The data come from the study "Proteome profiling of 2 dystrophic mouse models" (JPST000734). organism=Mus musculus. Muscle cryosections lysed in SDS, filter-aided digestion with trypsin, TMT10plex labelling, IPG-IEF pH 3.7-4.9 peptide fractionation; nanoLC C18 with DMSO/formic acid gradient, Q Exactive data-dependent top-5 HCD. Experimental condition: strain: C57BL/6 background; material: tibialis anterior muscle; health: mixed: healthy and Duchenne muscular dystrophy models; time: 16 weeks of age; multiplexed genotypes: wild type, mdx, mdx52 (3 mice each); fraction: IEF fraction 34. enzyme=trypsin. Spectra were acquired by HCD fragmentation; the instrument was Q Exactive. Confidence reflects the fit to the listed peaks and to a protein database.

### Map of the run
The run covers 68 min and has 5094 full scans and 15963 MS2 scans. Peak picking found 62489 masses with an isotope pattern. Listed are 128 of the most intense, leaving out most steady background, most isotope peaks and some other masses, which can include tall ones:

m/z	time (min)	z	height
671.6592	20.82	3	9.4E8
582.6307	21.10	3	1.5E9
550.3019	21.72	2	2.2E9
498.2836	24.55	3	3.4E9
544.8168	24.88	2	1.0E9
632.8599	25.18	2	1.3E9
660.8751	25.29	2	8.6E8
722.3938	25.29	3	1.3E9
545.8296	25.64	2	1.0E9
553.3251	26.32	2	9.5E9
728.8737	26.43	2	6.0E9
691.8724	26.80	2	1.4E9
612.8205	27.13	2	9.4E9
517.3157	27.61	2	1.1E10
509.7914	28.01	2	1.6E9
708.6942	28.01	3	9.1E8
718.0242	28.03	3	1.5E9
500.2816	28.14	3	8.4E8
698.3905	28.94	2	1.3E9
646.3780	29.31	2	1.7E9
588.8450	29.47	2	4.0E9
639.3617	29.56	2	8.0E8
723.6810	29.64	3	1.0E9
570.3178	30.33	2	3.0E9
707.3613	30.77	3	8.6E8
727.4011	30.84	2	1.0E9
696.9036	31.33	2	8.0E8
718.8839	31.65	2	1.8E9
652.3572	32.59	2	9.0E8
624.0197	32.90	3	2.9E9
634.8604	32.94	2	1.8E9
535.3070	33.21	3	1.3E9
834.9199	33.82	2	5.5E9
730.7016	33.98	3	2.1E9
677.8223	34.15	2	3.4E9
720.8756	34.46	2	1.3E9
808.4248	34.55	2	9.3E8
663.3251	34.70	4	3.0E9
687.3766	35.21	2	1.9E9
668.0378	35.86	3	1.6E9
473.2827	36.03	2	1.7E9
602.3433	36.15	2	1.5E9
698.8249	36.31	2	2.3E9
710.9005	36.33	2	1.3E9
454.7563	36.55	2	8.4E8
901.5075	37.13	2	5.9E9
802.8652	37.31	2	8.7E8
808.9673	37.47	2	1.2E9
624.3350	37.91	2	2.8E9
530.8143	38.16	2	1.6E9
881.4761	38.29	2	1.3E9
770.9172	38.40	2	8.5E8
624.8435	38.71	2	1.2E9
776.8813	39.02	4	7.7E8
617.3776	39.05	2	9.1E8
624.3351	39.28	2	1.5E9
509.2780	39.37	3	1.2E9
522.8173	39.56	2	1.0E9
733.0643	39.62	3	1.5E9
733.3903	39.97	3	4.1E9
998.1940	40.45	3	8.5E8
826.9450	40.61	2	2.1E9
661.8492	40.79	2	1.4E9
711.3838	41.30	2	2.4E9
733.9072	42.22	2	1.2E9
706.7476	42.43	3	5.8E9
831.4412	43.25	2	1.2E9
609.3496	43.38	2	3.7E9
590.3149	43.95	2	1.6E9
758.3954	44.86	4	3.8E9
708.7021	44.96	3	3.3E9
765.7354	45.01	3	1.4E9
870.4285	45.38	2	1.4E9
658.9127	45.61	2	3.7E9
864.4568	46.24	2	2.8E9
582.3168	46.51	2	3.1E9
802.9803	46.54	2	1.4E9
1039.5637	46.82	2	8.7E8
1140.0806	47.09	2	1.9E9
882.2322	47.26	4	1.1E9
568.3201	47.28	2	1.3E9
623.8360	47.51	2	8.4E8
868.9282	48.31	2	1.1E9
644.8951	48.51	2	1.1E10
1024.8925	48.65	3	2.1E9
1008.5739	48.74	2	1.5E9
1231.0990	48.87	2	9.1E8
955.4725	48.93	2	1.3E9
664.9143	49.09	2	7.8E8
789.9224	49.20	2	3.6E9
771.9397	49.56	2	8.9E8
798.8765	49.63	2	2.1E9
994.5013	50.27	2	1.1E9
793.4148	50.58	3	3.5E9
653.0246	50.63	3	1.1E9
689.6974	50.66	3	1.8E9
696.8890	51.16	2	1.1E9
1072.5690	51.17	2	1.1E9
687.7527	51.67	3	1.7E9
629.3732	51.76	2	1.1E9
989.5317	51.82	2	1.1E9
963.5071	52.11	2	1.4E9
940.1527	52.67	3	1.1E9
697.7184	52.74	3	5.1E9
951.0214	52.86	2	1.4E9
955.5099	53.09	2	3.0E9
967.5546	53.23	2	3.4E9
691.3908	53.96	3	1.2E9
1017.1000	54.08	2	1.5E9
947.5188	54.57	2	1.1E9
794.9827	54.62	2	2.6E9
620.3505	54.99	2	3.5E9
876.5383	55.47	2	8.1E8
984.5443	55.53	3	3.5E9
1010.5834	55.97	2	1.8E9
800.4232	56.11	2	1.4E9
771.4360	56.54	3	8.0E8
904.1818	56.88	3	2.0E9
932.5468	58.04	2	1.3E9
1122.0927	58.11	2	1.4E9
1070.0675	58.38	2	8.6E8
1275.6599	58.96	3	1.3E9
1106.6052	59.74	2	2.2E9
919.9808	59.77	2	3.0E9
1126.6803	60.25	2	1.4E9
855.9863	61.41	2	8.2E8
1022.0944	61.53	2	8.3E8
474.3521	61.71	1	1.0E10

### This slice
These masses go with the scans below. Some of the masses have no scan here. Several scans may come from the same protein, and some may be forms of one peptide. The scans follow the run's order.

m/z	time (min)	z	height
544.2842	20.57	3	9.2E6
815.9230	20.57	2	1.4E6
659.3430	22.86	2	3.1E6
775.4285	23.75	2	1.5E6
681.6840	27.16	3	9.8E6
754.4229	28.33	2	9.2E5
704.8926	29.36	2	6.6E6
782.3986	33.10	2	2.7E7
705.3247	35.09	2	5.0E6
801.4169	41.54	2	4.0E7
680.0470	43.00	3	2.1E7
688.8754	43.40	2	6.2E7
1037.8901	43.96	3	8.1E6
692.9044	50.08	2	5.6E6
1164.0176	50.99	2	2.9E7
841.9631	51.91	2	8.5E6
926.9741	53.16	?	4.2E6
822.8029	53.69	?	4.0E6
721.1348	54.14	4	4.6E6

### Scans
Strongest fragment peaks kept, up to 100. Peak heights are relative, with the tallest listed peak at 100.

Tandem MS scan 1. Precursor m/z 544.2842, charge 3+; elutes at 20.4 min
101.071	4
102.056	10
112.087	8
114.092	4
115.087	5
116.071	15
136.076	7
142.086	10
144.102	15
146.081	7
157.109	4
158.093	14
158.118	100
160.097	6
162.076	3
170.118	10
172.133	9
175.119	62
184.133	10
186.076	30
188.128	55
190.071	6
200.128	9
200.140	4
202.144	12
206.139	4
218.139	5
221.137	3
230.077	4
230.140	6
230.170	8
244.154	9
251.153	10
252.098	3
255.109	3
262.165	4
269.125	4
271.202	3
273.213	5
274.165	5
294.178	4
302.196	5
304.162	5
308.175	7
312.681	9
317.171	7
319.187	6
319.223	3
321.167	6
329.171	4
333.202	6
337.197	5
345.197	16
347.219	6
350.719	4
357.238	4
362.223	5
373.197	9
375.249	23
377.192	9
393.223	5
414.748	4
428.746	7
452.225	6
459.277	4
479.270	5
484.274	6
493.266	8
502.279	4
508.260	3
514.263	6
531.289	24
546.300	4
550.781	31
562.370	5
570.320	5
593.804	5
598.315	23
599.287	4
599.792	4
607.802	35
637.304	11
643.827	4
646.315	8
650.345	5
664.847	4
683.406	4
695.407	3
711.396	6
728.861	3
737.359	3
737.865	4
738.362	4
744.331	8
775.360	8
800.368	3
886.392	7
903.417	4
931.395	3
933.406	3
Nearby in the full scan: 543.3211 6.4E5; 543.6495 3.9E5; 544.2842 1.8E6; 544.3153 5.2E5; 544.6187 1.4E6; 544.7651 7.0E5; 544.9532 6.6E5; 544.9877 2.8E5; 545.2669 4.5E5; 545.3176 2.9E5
Ion assignments:
175.119: y1
607.802: b8++
550.781: b7++
531.289: y4
598.315: b3-NH3
345.197: b1
158.093: y1-NH3
102.056: immonium E
251.153: b2++
230.170: cleaved tag
775.360: y6
112.087: immonium R-NH3
646.315: y5
493.266: b6++
428.746: b5++
886.392: y7-NH3
308.175: b3++
484.274: b2-NH3
711.396: b4-NH3
514.263: y4-NH3
304.162: y2
101.071: immonium Q
903.417: y7
643.827: y10++
157.109: y1-H2O
599.792: b8-NH3++ 13C
599.287: b8-NH3++
728.861: b10++
Peptide: [TMT6plex]-DRNLQEDNLER
Chance of being right: 0.99

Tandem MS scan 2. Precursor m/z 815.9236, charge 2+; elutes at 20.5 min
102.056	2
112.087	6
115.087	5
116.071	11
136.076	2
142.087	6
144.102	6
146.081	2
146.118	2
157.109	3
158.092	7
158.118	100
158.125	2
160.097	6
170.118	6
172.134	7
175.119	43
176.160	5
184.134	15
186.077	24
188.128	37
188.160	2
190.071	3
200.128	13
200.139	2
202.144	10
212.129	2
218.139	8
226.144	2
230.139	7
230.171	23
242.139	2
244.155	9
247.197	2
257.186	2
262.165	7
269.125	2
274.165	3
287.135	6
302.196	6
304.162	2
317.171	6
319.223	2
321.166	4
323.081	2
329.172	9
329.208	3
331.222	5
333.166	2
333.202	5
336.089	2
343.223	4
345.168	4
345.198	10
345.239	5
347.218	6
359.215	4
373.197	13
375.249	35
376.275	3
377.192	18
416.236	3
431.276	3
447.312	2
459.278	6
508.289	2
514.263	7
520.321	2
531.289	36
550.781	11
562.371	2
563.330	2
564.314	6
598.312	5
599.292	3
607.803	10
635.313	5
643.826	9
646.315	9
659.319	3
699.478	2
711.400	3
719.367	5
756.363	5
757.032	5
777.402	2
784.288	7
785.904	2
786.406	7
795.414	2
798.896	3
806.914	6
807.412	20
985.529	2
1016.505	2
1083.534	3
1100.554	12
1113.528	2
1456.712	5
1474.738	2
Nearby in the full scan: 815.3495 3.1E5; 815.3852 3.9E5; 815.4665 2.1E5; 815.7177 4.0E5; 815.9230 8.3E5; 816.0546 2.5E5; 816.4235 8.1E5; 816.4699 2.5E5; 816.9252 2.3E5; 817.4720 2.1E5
The same neutral mass as scan 1, at another charge and at about the same time. Shared peaks include scan 1's b1, b7++, b8++, y1, y2, y4, y5 and y10++.
Ion assignments:
175.119: y1
531.289: y4
230.171: cleaved tag
807.412: p-NH3++
1100.554: b7
550.781: b7++
607.803: b8++
345.198: b1
643.826: y10++
646.315: y5
514.263: y4-NH3
158.092: y1-NH3
806.914: p-H2O++
112.087: immonium R-NH3
287.135: y2-NH3
635.313: y10-NH3++
1456.712: b10
598.312: b3-NH3
711.400: b4-NH3
1083.534: b7-NH3
157.109: y1-H2O
599.292: b8-NH3++
304.162: y2
1113.528: y9-NH3
985.529: b6
1016.505: y8
102.056: immonium E
Peptide: [TMT6plex]-DRNLQEDNLER
Chance of being right: 0.99

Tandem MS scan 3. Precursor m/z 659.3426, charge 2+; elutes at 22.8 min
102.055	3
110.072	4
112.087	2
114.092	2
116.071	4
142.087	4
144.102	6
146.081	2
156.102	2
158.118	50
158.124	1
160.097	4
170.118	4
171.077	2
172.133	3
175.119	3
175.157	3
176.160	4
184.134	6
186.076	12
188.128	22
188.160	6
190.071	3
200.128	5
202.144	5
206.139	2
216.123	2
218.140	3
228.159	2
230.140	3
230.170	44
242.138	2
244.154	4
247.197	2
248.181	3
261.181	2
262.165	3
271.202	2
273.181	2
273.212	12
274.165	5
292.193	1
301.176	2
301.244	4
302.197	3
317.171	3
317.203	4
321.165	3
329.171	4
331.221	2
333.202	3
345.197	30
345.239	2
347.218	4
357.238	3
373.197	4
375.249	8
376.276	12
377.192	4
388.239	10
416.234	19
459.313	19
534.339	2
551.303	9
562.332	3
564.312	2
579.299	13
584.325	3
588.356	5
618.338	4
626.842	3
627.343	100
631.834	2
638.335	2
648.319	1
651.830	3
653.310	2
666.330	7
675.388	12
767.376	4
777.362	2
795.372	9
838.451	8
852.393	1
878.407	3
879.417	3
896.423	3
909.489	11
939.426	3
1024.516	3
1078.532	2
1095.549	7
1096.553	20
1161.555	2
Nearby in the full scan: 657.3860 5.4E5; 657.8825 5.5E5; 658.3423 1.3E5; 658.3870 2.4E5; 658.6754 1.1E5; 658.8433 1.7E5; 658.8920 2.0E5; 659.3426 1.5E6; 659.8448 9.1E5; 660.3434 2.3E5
Ion assignments:
627.343: p-CH4SO++
230.170: cleaved tag
345.197: b1
416.234: b2
459.313: y2-CH4SO
579.299: b3
376.276: y1
675.388: y4-CH4SO
909.489: y6-CH4SO
388.239: a2
795.372: b5
551.303: a3
838.451: y5-CH4SO
666.330: b4
588.356: y3-CH4SO
767.376: a5
317.203: a1
879.417: b6-CH4SO 13C
878.407: b6-CH4SO
102.055: immonium E
638.335: a4
777.362: b5-H2O
648.319: b4-H2O
Peptide: [TMT6plex]-DAYSEM[Oxidation]K[TMT6plex]
Chance of being right: 0.80

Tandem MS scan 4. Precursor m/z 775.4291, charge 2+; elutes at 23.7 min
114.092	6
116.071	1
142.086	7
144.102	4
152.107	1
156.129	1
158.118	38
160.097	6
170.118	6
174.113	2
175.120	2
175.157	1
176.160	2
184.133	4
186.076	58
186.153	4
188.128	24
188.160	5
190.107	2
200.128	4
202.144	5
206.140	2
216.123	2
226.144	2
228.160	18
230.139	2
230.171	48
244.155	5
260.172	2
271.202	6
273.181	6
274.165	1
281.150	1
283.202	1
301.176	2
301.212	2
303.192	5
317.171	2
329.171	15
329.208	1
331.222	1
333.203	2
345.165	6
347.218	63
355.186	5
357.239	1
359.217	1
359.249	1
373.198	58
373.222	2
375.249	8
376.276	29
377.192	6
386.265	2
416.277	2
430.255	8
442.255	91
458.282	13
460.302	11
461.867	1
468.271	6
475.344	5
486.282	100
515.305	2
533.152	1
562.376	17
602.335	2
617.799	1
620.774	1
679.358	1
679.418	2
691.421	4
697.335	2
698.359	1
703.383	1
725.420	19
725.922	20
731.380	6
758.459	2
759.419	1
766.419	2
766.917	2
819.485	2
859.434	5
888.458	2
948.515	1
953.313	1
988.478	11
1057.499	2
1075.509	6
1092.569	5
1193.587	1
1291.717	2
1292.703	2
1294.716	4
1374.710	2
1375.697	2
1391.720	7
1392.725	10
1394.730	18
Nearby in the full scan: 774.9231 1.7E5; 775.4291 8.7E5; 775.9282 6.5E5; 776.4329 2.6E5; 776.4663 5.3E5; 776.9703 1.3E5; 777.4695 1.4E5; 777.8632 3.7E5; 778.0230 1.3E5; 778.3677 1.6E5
Ion assignments:
230.171: cleaved tag
376.276: y1
562.376: y3
458.282: b1
988.478: b6
731.380: b4
1075.509: b7
859.434: b5
475.344: y2
1092.569: y8
691.421: y4
602.335: b3
766.917: p-NH3++
1057.499: b7-H2O
515.305: b2
819.485: y5
766.419: p-H2O++
703.383: a4
948.515: y6
359.249: y1-NH3
Peptide: [TMT6plex]-K[Succinyl]GSEQESVK[TMT6plex]
Chance of being right: 0.40

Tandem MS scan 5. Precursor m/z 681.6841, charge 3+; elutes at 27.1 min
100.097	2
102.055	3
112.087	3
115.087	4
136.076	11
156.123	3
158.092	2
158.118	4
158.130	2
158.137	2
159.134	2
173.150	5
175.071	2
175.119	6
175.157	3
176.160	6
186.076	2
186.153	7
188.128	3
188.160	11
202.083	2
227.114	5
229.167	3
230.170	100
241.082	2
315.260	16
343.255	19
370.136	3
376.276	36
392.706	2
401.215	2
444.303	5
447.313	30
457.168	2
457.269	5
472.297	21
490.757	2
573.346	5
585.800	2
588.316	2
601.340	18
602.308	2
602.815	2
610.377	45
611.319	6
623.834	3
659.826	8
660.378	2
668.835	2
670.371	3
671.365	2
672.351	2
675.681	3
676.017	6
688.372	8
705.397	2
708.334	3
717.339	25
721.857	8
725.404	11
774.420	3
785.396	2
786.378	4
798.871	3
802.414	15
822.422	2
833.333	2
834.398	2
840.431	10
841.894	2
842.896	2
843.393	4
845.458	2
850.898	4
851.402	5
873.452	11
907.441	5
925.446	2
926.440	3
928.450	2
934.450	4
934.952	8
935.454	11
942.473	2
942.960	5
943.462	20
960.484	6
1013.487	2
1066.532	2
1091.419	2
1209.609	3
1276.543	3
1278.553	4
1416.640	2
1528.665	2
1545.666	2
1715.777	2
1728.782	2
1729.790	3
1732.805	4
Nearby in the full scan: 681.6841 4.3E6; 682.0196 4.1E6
Ion assignments:
230.170: cleaved tag
610.377: y3
376.276: y1
447.313: y2
717.339: b11++
472.297: b2
943.462: b7-NH3
343.255: b1
601.340: b3
315.260: a1
802.414: b5
873.452: b6
136.076: immonium Y
725.404: y4
840.431: y5
688.372: b4
659.826: b10++
721.857: y11++
960.484: b7
676.017: p-H2O+++ 13C
573.346: a3
444.303: a2
851.402: y13++ 13C
850.898: y13++
786.378: y12++
675.681: p-H2O+++
708.334: b11-H2O++
774.420: a5
102.055: immonium E
798.871: b12++
112.087: immonium R-NH3
845.458: a6
202.083: internal SN
942.473: b7-H2O
602.308: b9++
822.422: y5-H2O
1416.640: b11-NH3
585.800: y8++
1066.532: y7-NH3
785.396: b5-NH3
660.378: a4
175.071: internal SS
841.894: y13-H2O++
Peptide: [TMT6plex]-LEESNASSRDDYAK[TMT6plex]
Chance of being right: 0.99

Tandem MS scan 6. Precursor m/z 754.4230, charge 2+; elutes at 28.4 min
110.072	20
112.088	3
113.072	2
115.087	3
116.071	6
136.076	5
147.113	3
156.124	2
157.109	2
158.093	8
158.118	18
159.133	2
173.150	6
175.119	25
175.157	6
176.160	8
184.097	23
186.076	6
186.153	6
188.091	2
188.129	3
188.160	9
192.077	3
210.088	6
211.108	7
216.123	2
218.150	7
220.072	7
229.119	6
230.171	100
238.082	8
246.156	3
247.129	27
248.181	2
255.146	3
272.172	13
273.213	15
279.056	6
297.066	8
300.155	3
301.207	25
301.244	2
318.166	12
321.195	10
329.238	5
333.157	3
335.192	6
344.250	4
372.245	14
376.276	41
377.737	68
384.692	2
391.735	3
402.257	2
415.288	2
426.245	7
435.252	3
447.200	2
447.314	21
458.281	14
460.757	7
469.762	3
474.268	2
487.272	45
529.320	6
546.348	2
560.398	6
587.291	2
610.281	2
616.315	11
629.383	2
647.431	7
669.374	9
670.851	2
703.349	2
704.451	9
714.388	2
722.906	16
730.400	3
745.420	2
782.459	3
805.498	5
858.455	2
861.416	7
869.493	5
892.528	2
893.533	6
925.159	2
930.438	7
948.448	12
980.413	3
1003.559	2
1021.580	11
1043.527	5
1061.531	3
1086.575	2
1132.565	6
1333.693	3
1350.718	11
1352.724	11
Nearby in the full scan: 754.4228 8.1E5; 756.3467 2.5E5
Ion assignments:
230.171: cleaved tag
487.272: b3
376.276: y1
301.207: b1
447.314: y2
273.213: a1
372.245: b2
948.448: b8
616.315: b4
1021.580: y8
704.451: y5
930.438: b8-H2O
647.431: y4
861.416: b7
560.398: y3
1132.565: b10
1043.527: b9-H2O
805.498: y6
344.250: a2
1061.531: b9
703.349: b5
745.420: p-H2O++
892.528: y7
1003.559: y8-H2O
Peptide: [TMT6plex]-AADESTGSIAK[TMT6plex]
Chance of being right: 0.99

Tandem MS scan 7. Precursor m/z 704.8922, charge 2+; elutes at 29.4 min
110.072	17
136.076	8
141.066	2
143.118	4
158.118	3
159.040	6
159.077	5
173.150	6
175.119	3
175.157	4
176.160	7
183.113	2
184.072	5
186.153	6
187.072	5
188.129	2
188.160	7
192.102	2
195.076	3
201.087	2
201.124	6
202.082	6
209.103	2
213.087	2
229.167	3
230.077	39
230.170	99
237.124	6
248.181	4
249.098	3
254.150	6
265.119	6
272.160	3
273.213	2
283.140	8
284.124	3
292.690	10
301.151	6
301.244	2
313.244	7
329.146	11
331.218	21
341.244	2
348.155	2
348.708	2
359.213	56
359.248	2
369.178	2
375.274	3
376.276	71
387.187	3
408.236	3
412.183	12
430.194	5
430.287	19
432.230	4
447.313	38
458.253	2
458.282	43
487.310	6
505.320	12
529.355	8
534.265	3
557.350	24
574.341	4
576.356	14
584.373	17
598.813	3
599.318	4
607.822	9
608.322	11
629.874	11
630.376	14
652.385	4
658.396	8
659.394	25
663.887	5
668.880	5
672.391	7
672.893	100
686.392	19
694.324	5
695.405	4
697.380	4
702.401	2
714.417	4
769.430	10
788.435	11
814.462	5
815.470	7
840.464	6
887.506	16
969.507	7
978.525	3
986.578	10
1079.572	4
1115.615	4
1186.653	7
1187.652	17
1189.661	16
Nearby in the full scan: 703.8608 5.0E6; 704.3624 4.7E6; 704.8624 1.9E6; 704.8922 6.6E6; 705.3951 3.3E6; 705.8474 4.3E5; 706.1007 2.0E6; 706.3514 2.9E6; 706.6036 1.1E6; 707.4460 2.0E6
Ion assignments:
672.893: p-CH4SO++
230.170: cleaved tag
376.276: y1
359.213: b1
458.282: b2
659.394: y4-CH4SO
557.350: b3
331.218: a1
430.287: a2
686.392: b4
887.506: y6-CH4SO
576.356: y3
505.320: y2
788.435: y5-CH4SO
769.430: b5-CH4SO
986.578: y7-CH4SO
658.396: a4
529.355: a3
969.507: b7-CH4SO
840.464: b6-CH4SO
487.310: y2-H2O
359.248: y1-NH3
Peptide: [TMT6plex]-EVVEM[Oxidation]AEK[TMT6plex]
Chance of being right: 0.99

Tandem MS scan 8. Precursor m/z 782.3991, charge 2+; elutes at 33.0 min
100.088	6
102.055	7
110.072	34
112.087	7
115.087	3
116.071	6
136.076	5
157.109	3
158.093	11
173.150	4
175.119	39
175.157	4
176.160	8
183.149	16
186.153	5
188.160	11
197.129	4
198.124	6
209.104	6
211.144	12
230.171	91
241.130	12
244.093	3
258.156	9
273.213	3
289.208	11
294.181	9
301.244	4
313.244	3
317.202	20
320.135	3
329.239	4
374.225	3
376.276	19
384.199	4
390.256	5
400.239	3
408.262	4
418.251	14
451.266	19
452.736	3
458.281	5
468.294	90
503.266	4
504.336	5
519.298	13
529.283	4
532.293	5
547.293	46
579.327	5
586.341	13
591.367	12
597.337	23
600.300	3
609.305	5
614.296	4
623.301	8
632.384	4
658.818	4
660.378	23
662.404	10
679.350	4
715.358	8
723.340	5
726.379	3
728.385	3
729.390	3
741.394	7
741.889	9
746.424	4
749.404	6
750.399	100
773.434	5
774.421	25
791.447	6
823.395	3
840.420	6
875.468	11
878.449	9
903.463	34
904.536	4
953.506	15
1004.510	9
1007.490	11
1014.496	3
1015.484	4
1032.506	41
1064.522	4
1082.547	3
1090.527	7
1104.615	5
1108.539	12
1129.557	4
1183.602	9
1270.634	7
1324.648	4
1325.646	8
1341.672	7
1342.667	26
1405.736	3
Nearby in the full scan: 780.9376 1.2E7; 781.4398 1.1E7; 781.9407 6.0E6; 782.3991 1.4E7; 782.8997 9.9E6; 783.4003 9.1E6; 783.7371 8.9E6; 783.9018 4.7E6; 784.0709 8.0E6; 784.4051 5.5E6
Ion assignments:
750.399: p-CH4SO++
230.171: cleaved tag
468.294: y4-CH4SO
547.293: b3
1032.506: b7
175.119: y1
903.463: b6
774.421: b5
660.378: b4
597.337: y5-CH4SO
317.202: b1
953.506: y8-CH4SO
418.251: b2
519.298: a3
875.468: a6
289.208: a1
158.093: y1-NH3
1004.510: a7
1183.602: y10-CH4SO
258.156: y2-CH4SO
102.055: immonium E
112.087: immonium R-NH3
840.420: y7-CH4SO
532.293: y4
390.256: a2
632.384: a4
529.283: b3-H2O
746.424: a5
1015.484: b7-NH3
1129.557: b8
726.379: y6-CH4SO
400.239: b2-H2O
1082.547: y9-CH4SO
1014.496: b7-H2O
157.109: y1-H2O
Peptide: [TMT6plex]-STELNEEPLM[Oxidation]R
Chance of being right: 0.99

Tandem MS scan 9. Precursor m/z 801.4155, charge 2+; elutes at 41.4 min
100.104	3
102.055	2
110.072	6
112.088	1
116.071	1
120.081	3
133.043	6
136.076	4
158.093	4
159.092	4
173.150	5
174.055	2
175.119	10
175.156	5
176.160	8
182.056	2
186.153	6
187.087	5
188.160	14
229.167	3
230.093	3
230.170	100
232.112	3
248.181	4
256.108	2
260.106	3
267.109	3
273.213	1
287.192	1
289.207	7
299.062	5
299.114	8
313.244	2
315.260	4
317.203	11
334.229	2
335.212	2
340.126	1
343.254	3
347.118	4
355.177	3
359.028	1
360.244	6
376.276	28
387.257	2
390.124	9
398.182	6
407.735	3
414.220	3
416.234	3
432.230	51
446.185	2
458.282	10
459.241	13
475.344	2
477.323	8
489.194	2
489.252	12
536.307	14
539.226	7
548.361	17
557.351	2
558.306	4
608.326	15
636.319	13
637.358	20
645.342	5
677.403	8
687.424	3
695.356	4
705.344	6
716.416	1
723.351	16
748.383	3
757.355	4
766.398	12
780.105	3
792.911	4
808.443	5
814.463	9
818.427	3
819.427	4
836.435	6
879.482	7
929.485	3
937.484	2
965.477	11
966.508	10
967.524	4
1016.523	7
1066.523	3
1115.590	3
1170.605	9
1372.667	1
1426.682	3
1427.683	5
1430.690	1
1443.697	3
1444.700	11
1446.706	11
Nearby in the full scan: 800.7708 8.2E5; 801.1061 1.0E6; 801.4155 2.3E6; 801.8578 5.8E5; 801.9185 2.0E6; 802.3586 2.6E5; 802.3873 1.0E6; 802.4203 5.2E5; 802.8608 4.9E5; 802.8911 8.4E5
Ion assignments:
230.170: cleaved tag
432.230: b2
376.276: y1
637.358: y3
723.351: b5
608.326: a4
536.307: y2
636.319: b4
766.398: y4
489.252: b3
317.203: b1
965.477: b7
966.508: y6
1170.605: y8
289.207: a1
879.482: y5
836.435: b6
705.344: b5-H2O
133.043: immonium C(cam)
808.443: a6
695.356: a5
414.220: b2-H2O
120.081: immonium F
818.427: b6-H2O
748.383: y4-H2O
1066.523: b8
937.484: a7
102.055: immonium E
Peptide: [TMT6plex]-SDGFSIETC[Carbamidomethyl]K[TMT6plex]
Chance of being right: 0.99

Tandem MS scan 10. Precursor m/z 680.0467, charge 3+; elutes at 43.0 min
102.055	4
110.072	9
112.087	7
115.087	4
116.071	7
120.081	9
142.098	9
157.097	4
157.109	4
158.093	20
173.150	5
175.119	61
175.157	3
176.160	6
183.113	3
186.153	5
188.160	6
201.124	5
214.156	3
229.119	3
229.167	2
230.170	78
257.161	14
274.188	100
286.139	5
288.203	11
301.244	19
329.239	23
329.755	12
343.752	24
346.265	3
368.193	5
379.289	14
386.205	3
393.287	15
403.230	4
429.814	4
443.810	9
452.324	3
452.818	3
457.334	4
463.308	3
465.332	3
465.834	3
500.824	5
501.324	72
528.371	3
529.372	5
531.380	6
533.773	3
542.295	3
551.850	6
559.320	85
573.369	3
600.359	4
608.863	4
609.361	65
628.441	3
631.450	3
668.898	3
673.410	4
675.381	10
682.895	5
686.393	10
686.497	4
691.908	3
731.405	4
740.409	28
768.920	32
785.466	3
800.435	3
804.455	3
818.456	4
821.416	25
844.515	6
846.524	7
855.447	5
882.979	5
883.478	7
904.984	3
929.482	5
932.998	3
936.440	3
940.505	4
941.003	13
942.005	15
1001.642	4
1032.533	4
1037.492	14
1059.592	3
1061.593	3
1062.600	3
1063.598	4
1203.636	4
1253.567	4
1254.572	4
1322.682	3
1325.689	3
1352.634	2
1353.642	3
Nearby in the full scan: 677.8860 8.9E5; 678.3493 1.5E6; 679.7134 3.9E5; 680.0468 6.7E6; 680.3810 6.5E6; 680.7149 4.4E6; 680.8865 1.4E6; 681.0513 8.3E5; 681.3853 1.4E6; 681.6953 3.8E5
Ion assignments:
274.188: y2
559.320: y5
230.170: cleaved tag
501.324: b5++
609.361: b7++
175.119: y1
768.920: b10++
740.409: b9++
821.416: y7
343.752: b2++
329.239: b1
158.093: y1-NH3
301.244: a1
393.287: b3++
257.161: y2-NH3
1037.492: y9
120.081: immonium F
443.810: b4++
112.087: immonium R-NH3
883.478: b12++ 13C
551.850: b6++
682.895: b8++
882.979: b12++
286.139: internal GVE
855.447: y13++
201.124: internal VT
818.456: b11++
403.230: y3
1254.572: y11 13C
673.410: internal K[TMT6plex]VTD
157.109: y1-H2O
1253.567: y11
600.359: b7-H2O++
157.097: internal GV
102.055: immonium E
457.334: internal K[TMT6plex]V
731.405: b9-H2O++
686.497: b2
1001.642: b5
183.113: internal VT-H2O
386.205: y3-NH3
229.119: internal VE
542.295: y5-NH3
1353.642: y12 13C
936.440: y8
1352.634: y12
Peptide: [TMT6plex]-VK[TMT6plex]VTDTDFDGVEVR
Chance of being right: 0.99

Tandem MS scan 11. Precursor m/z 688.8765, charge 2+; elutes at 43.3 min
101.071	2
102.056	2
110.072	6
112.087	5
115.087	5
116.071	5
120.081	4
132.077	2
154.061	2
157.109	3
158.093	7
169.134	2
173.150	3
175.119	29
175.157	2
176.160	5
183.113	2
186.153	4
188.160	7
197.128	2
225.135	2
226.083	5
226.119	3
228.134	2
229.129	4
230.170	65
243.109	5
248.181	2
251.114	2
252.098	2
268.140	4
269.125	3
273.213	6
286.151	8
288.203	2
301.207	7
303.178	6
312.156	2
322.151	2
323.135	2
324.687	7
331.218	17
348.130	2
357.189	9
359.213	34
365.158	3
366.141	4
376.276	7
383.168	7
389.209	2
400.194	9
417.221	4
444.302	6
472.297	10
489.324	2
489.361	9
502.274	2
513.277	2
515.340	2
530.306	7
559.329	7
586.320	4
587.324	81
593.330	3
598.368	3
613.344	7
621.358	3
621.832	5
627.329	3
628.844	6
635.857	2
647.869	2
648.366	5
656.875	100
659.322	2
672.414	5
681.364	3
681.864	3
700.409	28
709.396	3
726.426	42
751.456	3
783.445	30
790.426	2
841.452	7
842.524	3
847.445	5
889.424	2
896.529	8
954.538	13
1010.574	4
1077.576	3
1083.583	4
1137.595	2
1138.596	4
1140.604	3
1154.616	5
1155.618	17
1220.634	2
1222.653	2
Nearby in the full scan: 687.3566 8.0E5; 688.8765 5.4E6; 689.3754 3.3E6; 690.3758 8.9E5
Ion assignments:
656.875: p-CH4SO++
587.324: b3
230.170: cleaved tag
726.426: y6-CH4SO
359.213: b1
783.445: b5-CH4SO
175.119: y1
700.409: b4
331.218: a1
954.538: y8-CH4SO
472.297: b2
400.194: y3-NH3
896.529: b6-CH4SO
286.151: y2-NH3
841.452: y7-CH4SO
559.329: a3
530.306: y4
613.344: y5-CH4SO
158.093: y1-NH3
303.178: y2
444.302: a2
847.445: b5
672.414: a4
112.087: immonium R-NH3
417.221: y3
1010.574: b7-CH4SO
157.109: y1-H2O
513.277: y4-NH3
790.426: y6
101.071: immonium Q
102.056: immonium E
Peptide: [TMT6plex]-ELDLM[Oxidation]INQR
Chance of being right: 0.99

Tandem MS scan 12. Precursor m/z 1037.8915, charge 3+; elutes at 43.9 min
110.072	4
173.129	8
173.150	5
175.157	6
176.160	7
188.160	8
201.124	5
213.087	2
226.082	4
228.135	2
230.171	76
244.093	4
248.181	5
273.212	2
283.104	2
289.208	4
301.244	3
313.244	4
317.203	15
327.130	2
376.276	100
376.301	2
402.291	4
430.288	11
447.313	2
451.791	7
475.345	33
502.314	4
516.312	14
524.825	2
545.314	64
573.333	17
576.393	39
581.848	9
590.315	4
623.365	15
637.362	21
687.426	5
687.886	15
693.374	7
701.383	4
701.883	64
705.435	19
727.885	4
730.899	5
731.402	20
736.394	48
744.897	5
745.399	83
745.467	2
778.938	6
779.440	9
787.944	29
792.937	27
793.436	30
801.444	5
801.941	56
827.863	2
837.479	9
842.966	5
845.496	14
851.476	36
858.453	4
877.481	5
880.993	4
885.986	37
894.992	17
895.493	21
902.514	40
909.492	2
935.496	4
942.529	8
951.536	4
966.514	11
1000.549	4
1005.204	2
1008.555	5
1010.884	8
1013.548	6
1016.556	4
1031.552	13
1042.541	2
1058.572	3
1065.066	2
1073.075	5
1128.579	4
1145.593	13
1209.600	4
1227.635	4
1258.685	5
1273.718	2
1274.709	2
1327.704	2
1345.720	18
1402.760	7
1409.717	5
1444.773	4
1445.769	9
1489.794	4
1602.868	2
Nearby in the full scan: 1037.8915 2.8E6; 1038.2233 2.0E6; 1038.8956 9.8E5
Ion assignments:
376.276: y1
745.399: b9++
230.171: cleaved tag
545.314: b3
701.883: b8++
801.941: b10++
736.394: b9-H2O++
902.514: y7-CH4SO
576.393: y3
885.986: b12-H2O++
851.476: b11++
475.345: y2
793.436: b10-NH3++
792.937: b10-H2O++
637.362: b7++
895.493: b12++ 13C
705.435: y4
1345.720: y11-CH4SO
573.333: b6++
894.992: b12++
317.203: b1
516.312: b5++
845.496: y6-CH4SO
1031.552: p-H2O+++
430.288: b2
966.514: y7
942.529: b13-H2O++
173.129: internal SL-CO
693.374: b8-NH3++
451.791: b4++
1402.760: b8
1258.685: y10-CH4SO
687.426: y4-H2O
201.124: internal SL
1008.555: b14++
842.966: b11-NH3++
1409.717: y11
1073.075: b15++
244.093: internal EN
289.208: a1
1209.600: y9
1489.794: b9
951.536: b13++
402.291: a2
226.082: internal EN-H2O
1273.718: b7
228.135: internal LN
909.492: y6
1602.868: b10
Peptide: [TMT6plex]-SLDK[TMT6plex]ENQESLVSLNEGGM[Oxidation]ETVK[TMT6plex] at M+1
Chance of being right: 0.99

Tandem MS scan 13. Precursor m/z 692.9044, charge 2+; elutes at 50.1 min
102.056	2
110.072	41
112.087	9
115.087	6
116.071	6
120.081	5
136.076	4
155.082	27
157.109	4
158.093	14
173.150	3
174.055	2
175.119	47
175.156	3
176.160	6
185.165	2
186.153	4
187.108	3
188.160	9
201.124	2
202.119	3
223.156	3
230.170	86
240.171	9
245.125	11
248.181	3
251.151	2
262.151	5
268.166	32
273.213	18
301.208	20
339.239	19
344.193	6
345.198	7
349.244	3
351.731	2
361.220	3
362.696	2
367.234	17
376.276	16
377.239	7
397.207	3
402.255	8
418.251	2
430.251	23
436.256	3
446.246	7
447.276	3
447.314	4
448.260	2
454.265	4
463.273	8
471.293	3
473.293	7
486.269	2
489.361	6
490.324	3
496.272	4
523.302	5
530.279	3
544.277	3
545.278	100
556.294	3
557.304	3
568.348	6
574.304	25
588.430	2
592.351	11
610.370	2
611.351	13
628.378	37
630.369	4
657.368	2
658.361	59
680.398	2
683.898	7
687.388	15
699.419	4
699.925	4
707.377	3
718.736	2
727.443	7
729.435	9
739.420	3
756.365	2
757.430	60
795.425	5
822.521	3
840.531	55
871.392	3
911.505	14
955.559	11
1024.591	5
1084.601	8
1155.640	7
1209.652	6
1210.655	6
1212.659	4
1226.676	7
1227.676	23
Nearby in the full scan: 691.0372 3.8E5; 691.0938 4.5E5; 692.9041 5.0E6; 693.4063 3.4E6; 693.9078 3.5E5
Ion assignments:
545.278: b3
230.170: cleaved tag
757.430: b5
658.361: b4
840.531: y8
175.119: y1
628.378: y6
268.166: internal PGL
155.082: internal PG
430.251: b2
301.208: b1
273.213: a1
367.234: internal LVPG
911.505: b7
158.093: y1-NH3
611.351: y6-NH3
245.125: y2-NH3
955.559: y9
112.087: immonium R-NH3
729.435: a5
1084.601: y10
402.255: a2
727.443: y7
683.898: p-H2O++
344.193: y3-NH3
1024.591: b8
262.151: y2
630.369: a4
454.265: internal PGLVS
157.109: y1-H2O
361.220: y3
822.521: y8-H2O
739.420: b5-H2O
187.108: internal VS
102.056: immonium E
610.370: y6-H2O
Peptide: [TMT6plex]-AEDLVPGLVSR
Chance of being right: 0.99

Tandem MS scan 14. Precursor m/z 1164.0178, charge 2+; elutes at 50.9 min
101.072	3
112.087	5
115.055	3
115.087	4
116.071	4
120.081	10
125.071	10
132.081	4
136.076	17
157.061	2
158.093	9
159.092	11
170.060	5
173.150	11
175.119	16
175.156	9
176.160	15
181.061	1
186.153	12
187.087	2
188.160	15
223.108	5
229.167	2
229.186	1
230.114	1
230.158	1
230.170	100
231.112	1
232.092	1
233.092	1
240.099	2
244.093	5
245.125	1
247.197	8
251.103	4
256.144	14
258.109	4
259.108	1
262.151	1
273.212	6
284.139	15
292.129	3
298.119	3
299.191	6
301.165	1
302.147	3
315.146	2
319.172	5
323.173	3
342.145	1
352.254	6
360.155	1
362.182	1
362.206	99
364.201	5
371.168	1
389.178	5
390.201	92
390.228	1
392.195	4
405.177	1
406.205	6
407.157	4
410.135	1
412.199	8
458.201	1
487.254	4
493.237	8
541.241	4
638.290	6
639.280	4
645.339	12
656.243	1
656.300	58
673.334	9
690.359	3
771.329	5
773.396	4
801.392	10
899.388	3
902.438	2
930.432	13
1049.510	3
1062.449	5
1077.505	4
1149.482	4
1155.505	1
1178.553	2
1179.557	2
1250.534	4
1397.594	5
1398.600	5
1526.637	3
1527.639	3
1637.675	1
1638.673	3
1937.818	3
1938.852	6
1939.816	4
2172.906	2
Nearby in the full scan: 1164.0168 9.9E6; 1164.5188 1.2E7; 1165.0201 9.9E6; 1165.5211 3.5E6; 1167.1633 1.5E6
Ion assignments:
230.170: cleaved tag
362.206: a1
390.201: b1
656.300: y6
136.076: immonium Y
175.119: y1
284.139: internal PW
256.144: internal PW-CO
930.432: b5
645.339: a3
159.092: immonium W
120.081: immonium F
801.392: b4
673.334: b3
158.093: y1-NH3
412.199: internal PWQ
493.237: y5
638.290: y6-H2O
406.205: y4
1398.600: y12 13C
319.172: y3
1397.594: y12
244.093: internal QD
112.087: immonium R-NH3
771.329: y7
1062.449: y9
223.108: internal SY-CO
389.178: y4-NH3
1077.505: b6
773.396: a4
487.254: b2
251.103: internal SY
1250.534: y11
407.157: internal YQD
258.109: internal QE
1149.482: y10
541.241: internal PWQE
1527.639: y13 13C
1937.818: y16
292.129: internal YQ
302.147: y3-NH3
1526.637: y13
899.388: y8
1049.510: a6
101.072: immonium Q
1638.673: y14-NH3 13C
902.438: a5
315.146: internal WQ
1179.557: b7 13C
1178.553: b7
240.099: internal QE-H2O
230.114: internal QE-CO
245.125: y2-NH3
1637.675: y14-NH3
262.151: y2
233.092: internal SY-H2O
1155.505: p-NH3++
301.165: y3-H2O
405.177: internal QEF
232.092: internal SSG
Peptide: [TMT6plex]-C[Carbamidomethyl]PWQEFTSYQDYSSGSR
Chance of being right: 0.99

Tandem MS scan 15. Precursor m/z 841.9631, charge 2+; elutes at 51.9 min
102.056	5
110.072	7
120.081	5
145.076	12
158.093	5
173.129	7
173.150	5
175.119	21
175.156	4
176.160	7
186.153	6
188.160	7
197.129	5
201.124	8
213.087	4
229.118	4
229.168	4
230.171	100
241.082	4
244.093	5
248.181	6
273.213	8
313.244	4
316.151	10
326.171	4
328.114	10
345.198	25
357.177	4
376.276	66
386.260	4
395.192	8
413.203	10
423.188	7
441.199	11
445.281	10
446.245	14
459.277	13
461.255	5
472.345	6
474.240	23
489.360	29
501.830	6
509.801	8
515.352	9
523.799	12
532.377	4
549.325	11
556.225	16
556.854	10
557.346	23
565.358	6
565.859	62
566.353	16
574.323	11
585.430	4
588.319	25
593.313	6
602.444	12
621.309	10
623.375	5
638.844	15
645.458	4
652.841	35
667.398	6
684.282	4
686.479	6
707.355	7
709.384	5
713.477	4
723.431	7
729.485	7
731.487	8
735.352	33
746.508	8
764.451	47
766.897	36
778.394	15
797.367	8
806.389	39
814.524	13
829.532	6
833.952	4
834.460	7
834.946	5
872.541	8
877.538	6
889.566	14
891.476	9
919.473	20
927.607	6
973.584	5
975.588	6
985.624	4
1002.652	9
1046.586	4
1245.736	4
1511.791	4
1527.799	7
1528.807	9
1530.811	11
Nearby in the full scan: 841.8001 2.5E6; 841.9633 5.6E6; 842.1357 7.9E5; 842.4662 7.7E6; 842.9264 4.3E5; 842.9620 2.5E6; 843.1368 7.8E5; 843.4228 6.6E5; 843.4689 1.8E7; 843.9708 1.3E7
Ion assignments:
230.171: cleaved tag
376.276: y1
764.451: y4
806.389: b5
735.352: b4
345.198: b1
474.240: b2
919.473: b6
566.353: y2
778.394: a5
446.245: a2
549.325: y2-NH3
621.309: b3
891.476: a6
707.355: a4
877.538: y5
593.313: a3
667.398: y3
120.081: immonium F
102.056: immonium E
Peptide: [TMT6plex]-DEFNALPTW[Trp->Kynurenin]K[TMT6plex]
Chance of being right: 0.90

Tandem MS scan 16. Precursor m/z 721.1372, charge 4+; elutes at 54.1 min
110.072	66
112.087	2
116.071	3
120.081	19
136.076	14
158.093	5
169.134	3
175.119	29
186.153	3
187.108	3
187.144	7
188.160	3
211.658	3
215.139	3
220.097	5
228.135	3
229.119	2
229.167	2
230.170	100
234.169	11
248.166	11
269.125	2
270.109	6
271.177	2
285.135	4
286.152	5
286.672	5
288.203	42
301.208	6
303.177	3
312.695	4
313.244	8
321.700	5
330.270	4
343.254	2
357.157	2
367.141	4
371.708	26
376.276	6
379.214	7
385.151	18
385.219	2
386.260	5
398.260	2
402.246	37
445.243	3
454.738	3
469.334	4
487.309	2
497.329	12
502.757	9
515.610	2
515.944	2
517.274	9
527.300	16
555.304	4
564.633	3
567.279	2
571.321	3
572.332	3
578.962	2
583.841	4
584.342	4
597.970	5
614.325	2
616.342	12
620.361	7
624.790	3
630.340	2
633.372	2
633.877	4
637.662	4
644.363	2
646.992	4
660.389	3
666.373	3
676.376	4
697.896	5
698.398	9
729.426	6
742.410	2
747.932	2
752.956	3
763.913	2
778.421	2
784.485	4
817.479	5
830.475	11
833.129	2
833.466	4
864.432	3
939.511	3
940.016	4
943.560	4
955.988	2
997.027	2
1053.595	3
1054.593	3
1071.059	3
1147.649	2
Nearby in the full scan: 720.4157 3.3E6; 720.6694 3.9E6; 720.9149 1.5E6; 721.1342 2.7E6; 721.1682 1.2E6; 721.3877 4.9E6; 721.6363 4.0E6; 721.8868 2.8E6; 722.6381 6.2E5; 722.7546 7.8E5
Ion assignments:
230.170: cleaved tag
110.072: immonium H
402.246: y3
175.119: y1
371.708: b3++
120.081: immonium F
616.342: y5
830.475: y7
517.274: y4
502.757: b5++
729.426: y6
597.970: b10+++
817.479: y12++
286.152: y2-NH3
158.093: y1-NH3
940.016: y14++ 13C
646.992: b11+++
943.560: y8
445.243: b4++
752.956: y11++
624.790: b7++
939.511: y14++
303.177: y2
1147.649: y10
578.962: b9+++
385.219: y3-NH3
567.279: b6++
112.087: immonium R-NH3
997.027: y15++
742.410: b3
Peptide: [TMT6plex]-FHK[Succinyl]FDEDEK[TMT6plex]GFITIVDVQR
Chance of being right: 0.65

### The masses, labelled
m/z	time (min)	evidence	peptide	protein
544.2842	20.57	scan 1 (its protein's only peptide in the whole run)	[TMT6plex]-DRNLQEDNLER	Tmed1 (rests on one peptide)
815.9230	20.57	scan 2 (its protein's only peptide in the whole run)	[TMT6plex]-DRNLQEDNLER	Tmed1 (rests on one peptide)
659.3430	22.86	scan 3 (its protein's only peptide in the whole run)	[TMT6plex]-DAYSEM[Oxidation]K[TMT6plex] (uncertain)	Tmem35a, if the peptide is right (rests on one peptide)
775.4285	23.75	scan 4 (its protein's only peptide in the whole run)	[TMT6plex]-K[Succinyl]GSEQESVK[TMT6plex] (only a guess)	Prkaca, if the peptide is right (rests on one peptide)
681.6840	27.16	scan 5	[TMT6plex]-LEESNASSRDDYAK[TMT6plex]	Ppp1r3a
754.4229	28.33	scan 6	[TMT6plex]-AADESTGSIAK[TMT6plex]	Aldoa
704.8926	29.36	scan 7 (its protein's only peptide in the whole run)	[TMT6plex]-EVVEM[Oxidation]AEK[TMT6plex]	Phyh (rests on one peptide)
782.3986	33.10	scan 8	[TMT6plex]-STELNEEPLM[Oxidation]R	Col6a3
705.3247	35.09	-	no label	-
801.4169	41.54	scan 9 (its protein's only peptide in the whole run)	[TMT6plex]-SDGFSIETC[Carbamidomethyl]K[TMT6plex]	Capn2 (rests on one peptide)
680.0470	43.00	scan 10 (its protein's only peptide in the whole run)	[TMT6plex]-VK[TMT6plex]VTDTDFDGVEVR	Nceh1 (rests on one peptide)
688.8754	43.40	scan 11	[TMT6plex]-ELDLM[Oxidation]INQR	Ppp1r3a
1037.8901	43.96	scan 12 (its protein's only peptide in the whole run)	[TMT6plex]-SLDK[TMT6plex]ENQESLVSLNEGGM[Oxidation]ETVK[TMT6plex] at M+1	Nes (rests on one peptide)
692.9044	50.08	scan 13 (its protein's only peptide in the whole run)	[TMT6plex]-AEDLVPGLVSR	Trmt2a (rests on one peptide)
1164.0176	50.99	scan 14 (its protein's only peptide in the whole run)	[TMT6plex]-C[Carbamidomethyl]PWQEFTSYQDYSSGSR	Myoz3 (rests on one peptide)
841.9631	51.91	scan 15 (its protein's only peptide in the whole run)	[TMT6plex]-DEFNALPTW[Trp->Kynurenin]K[TMT6plex]	Svil (rests on one peptide)
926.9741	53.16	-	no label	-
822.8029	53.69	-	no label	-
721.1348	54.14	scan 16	[TMT6plex]-FHK[Succinyl]FDEDEK[TMT6plex]GFITIVDVQR (uncertain)	Gpd2, if the peptide is right

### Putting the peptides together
- Scans 5 and 11: 2 peptides of Protein phosphatase 1 regulatory subunit 3A (Ppp1r3a, Q99MR9). These scans cover residues 320-328 and 485-498 of its 1089 residues.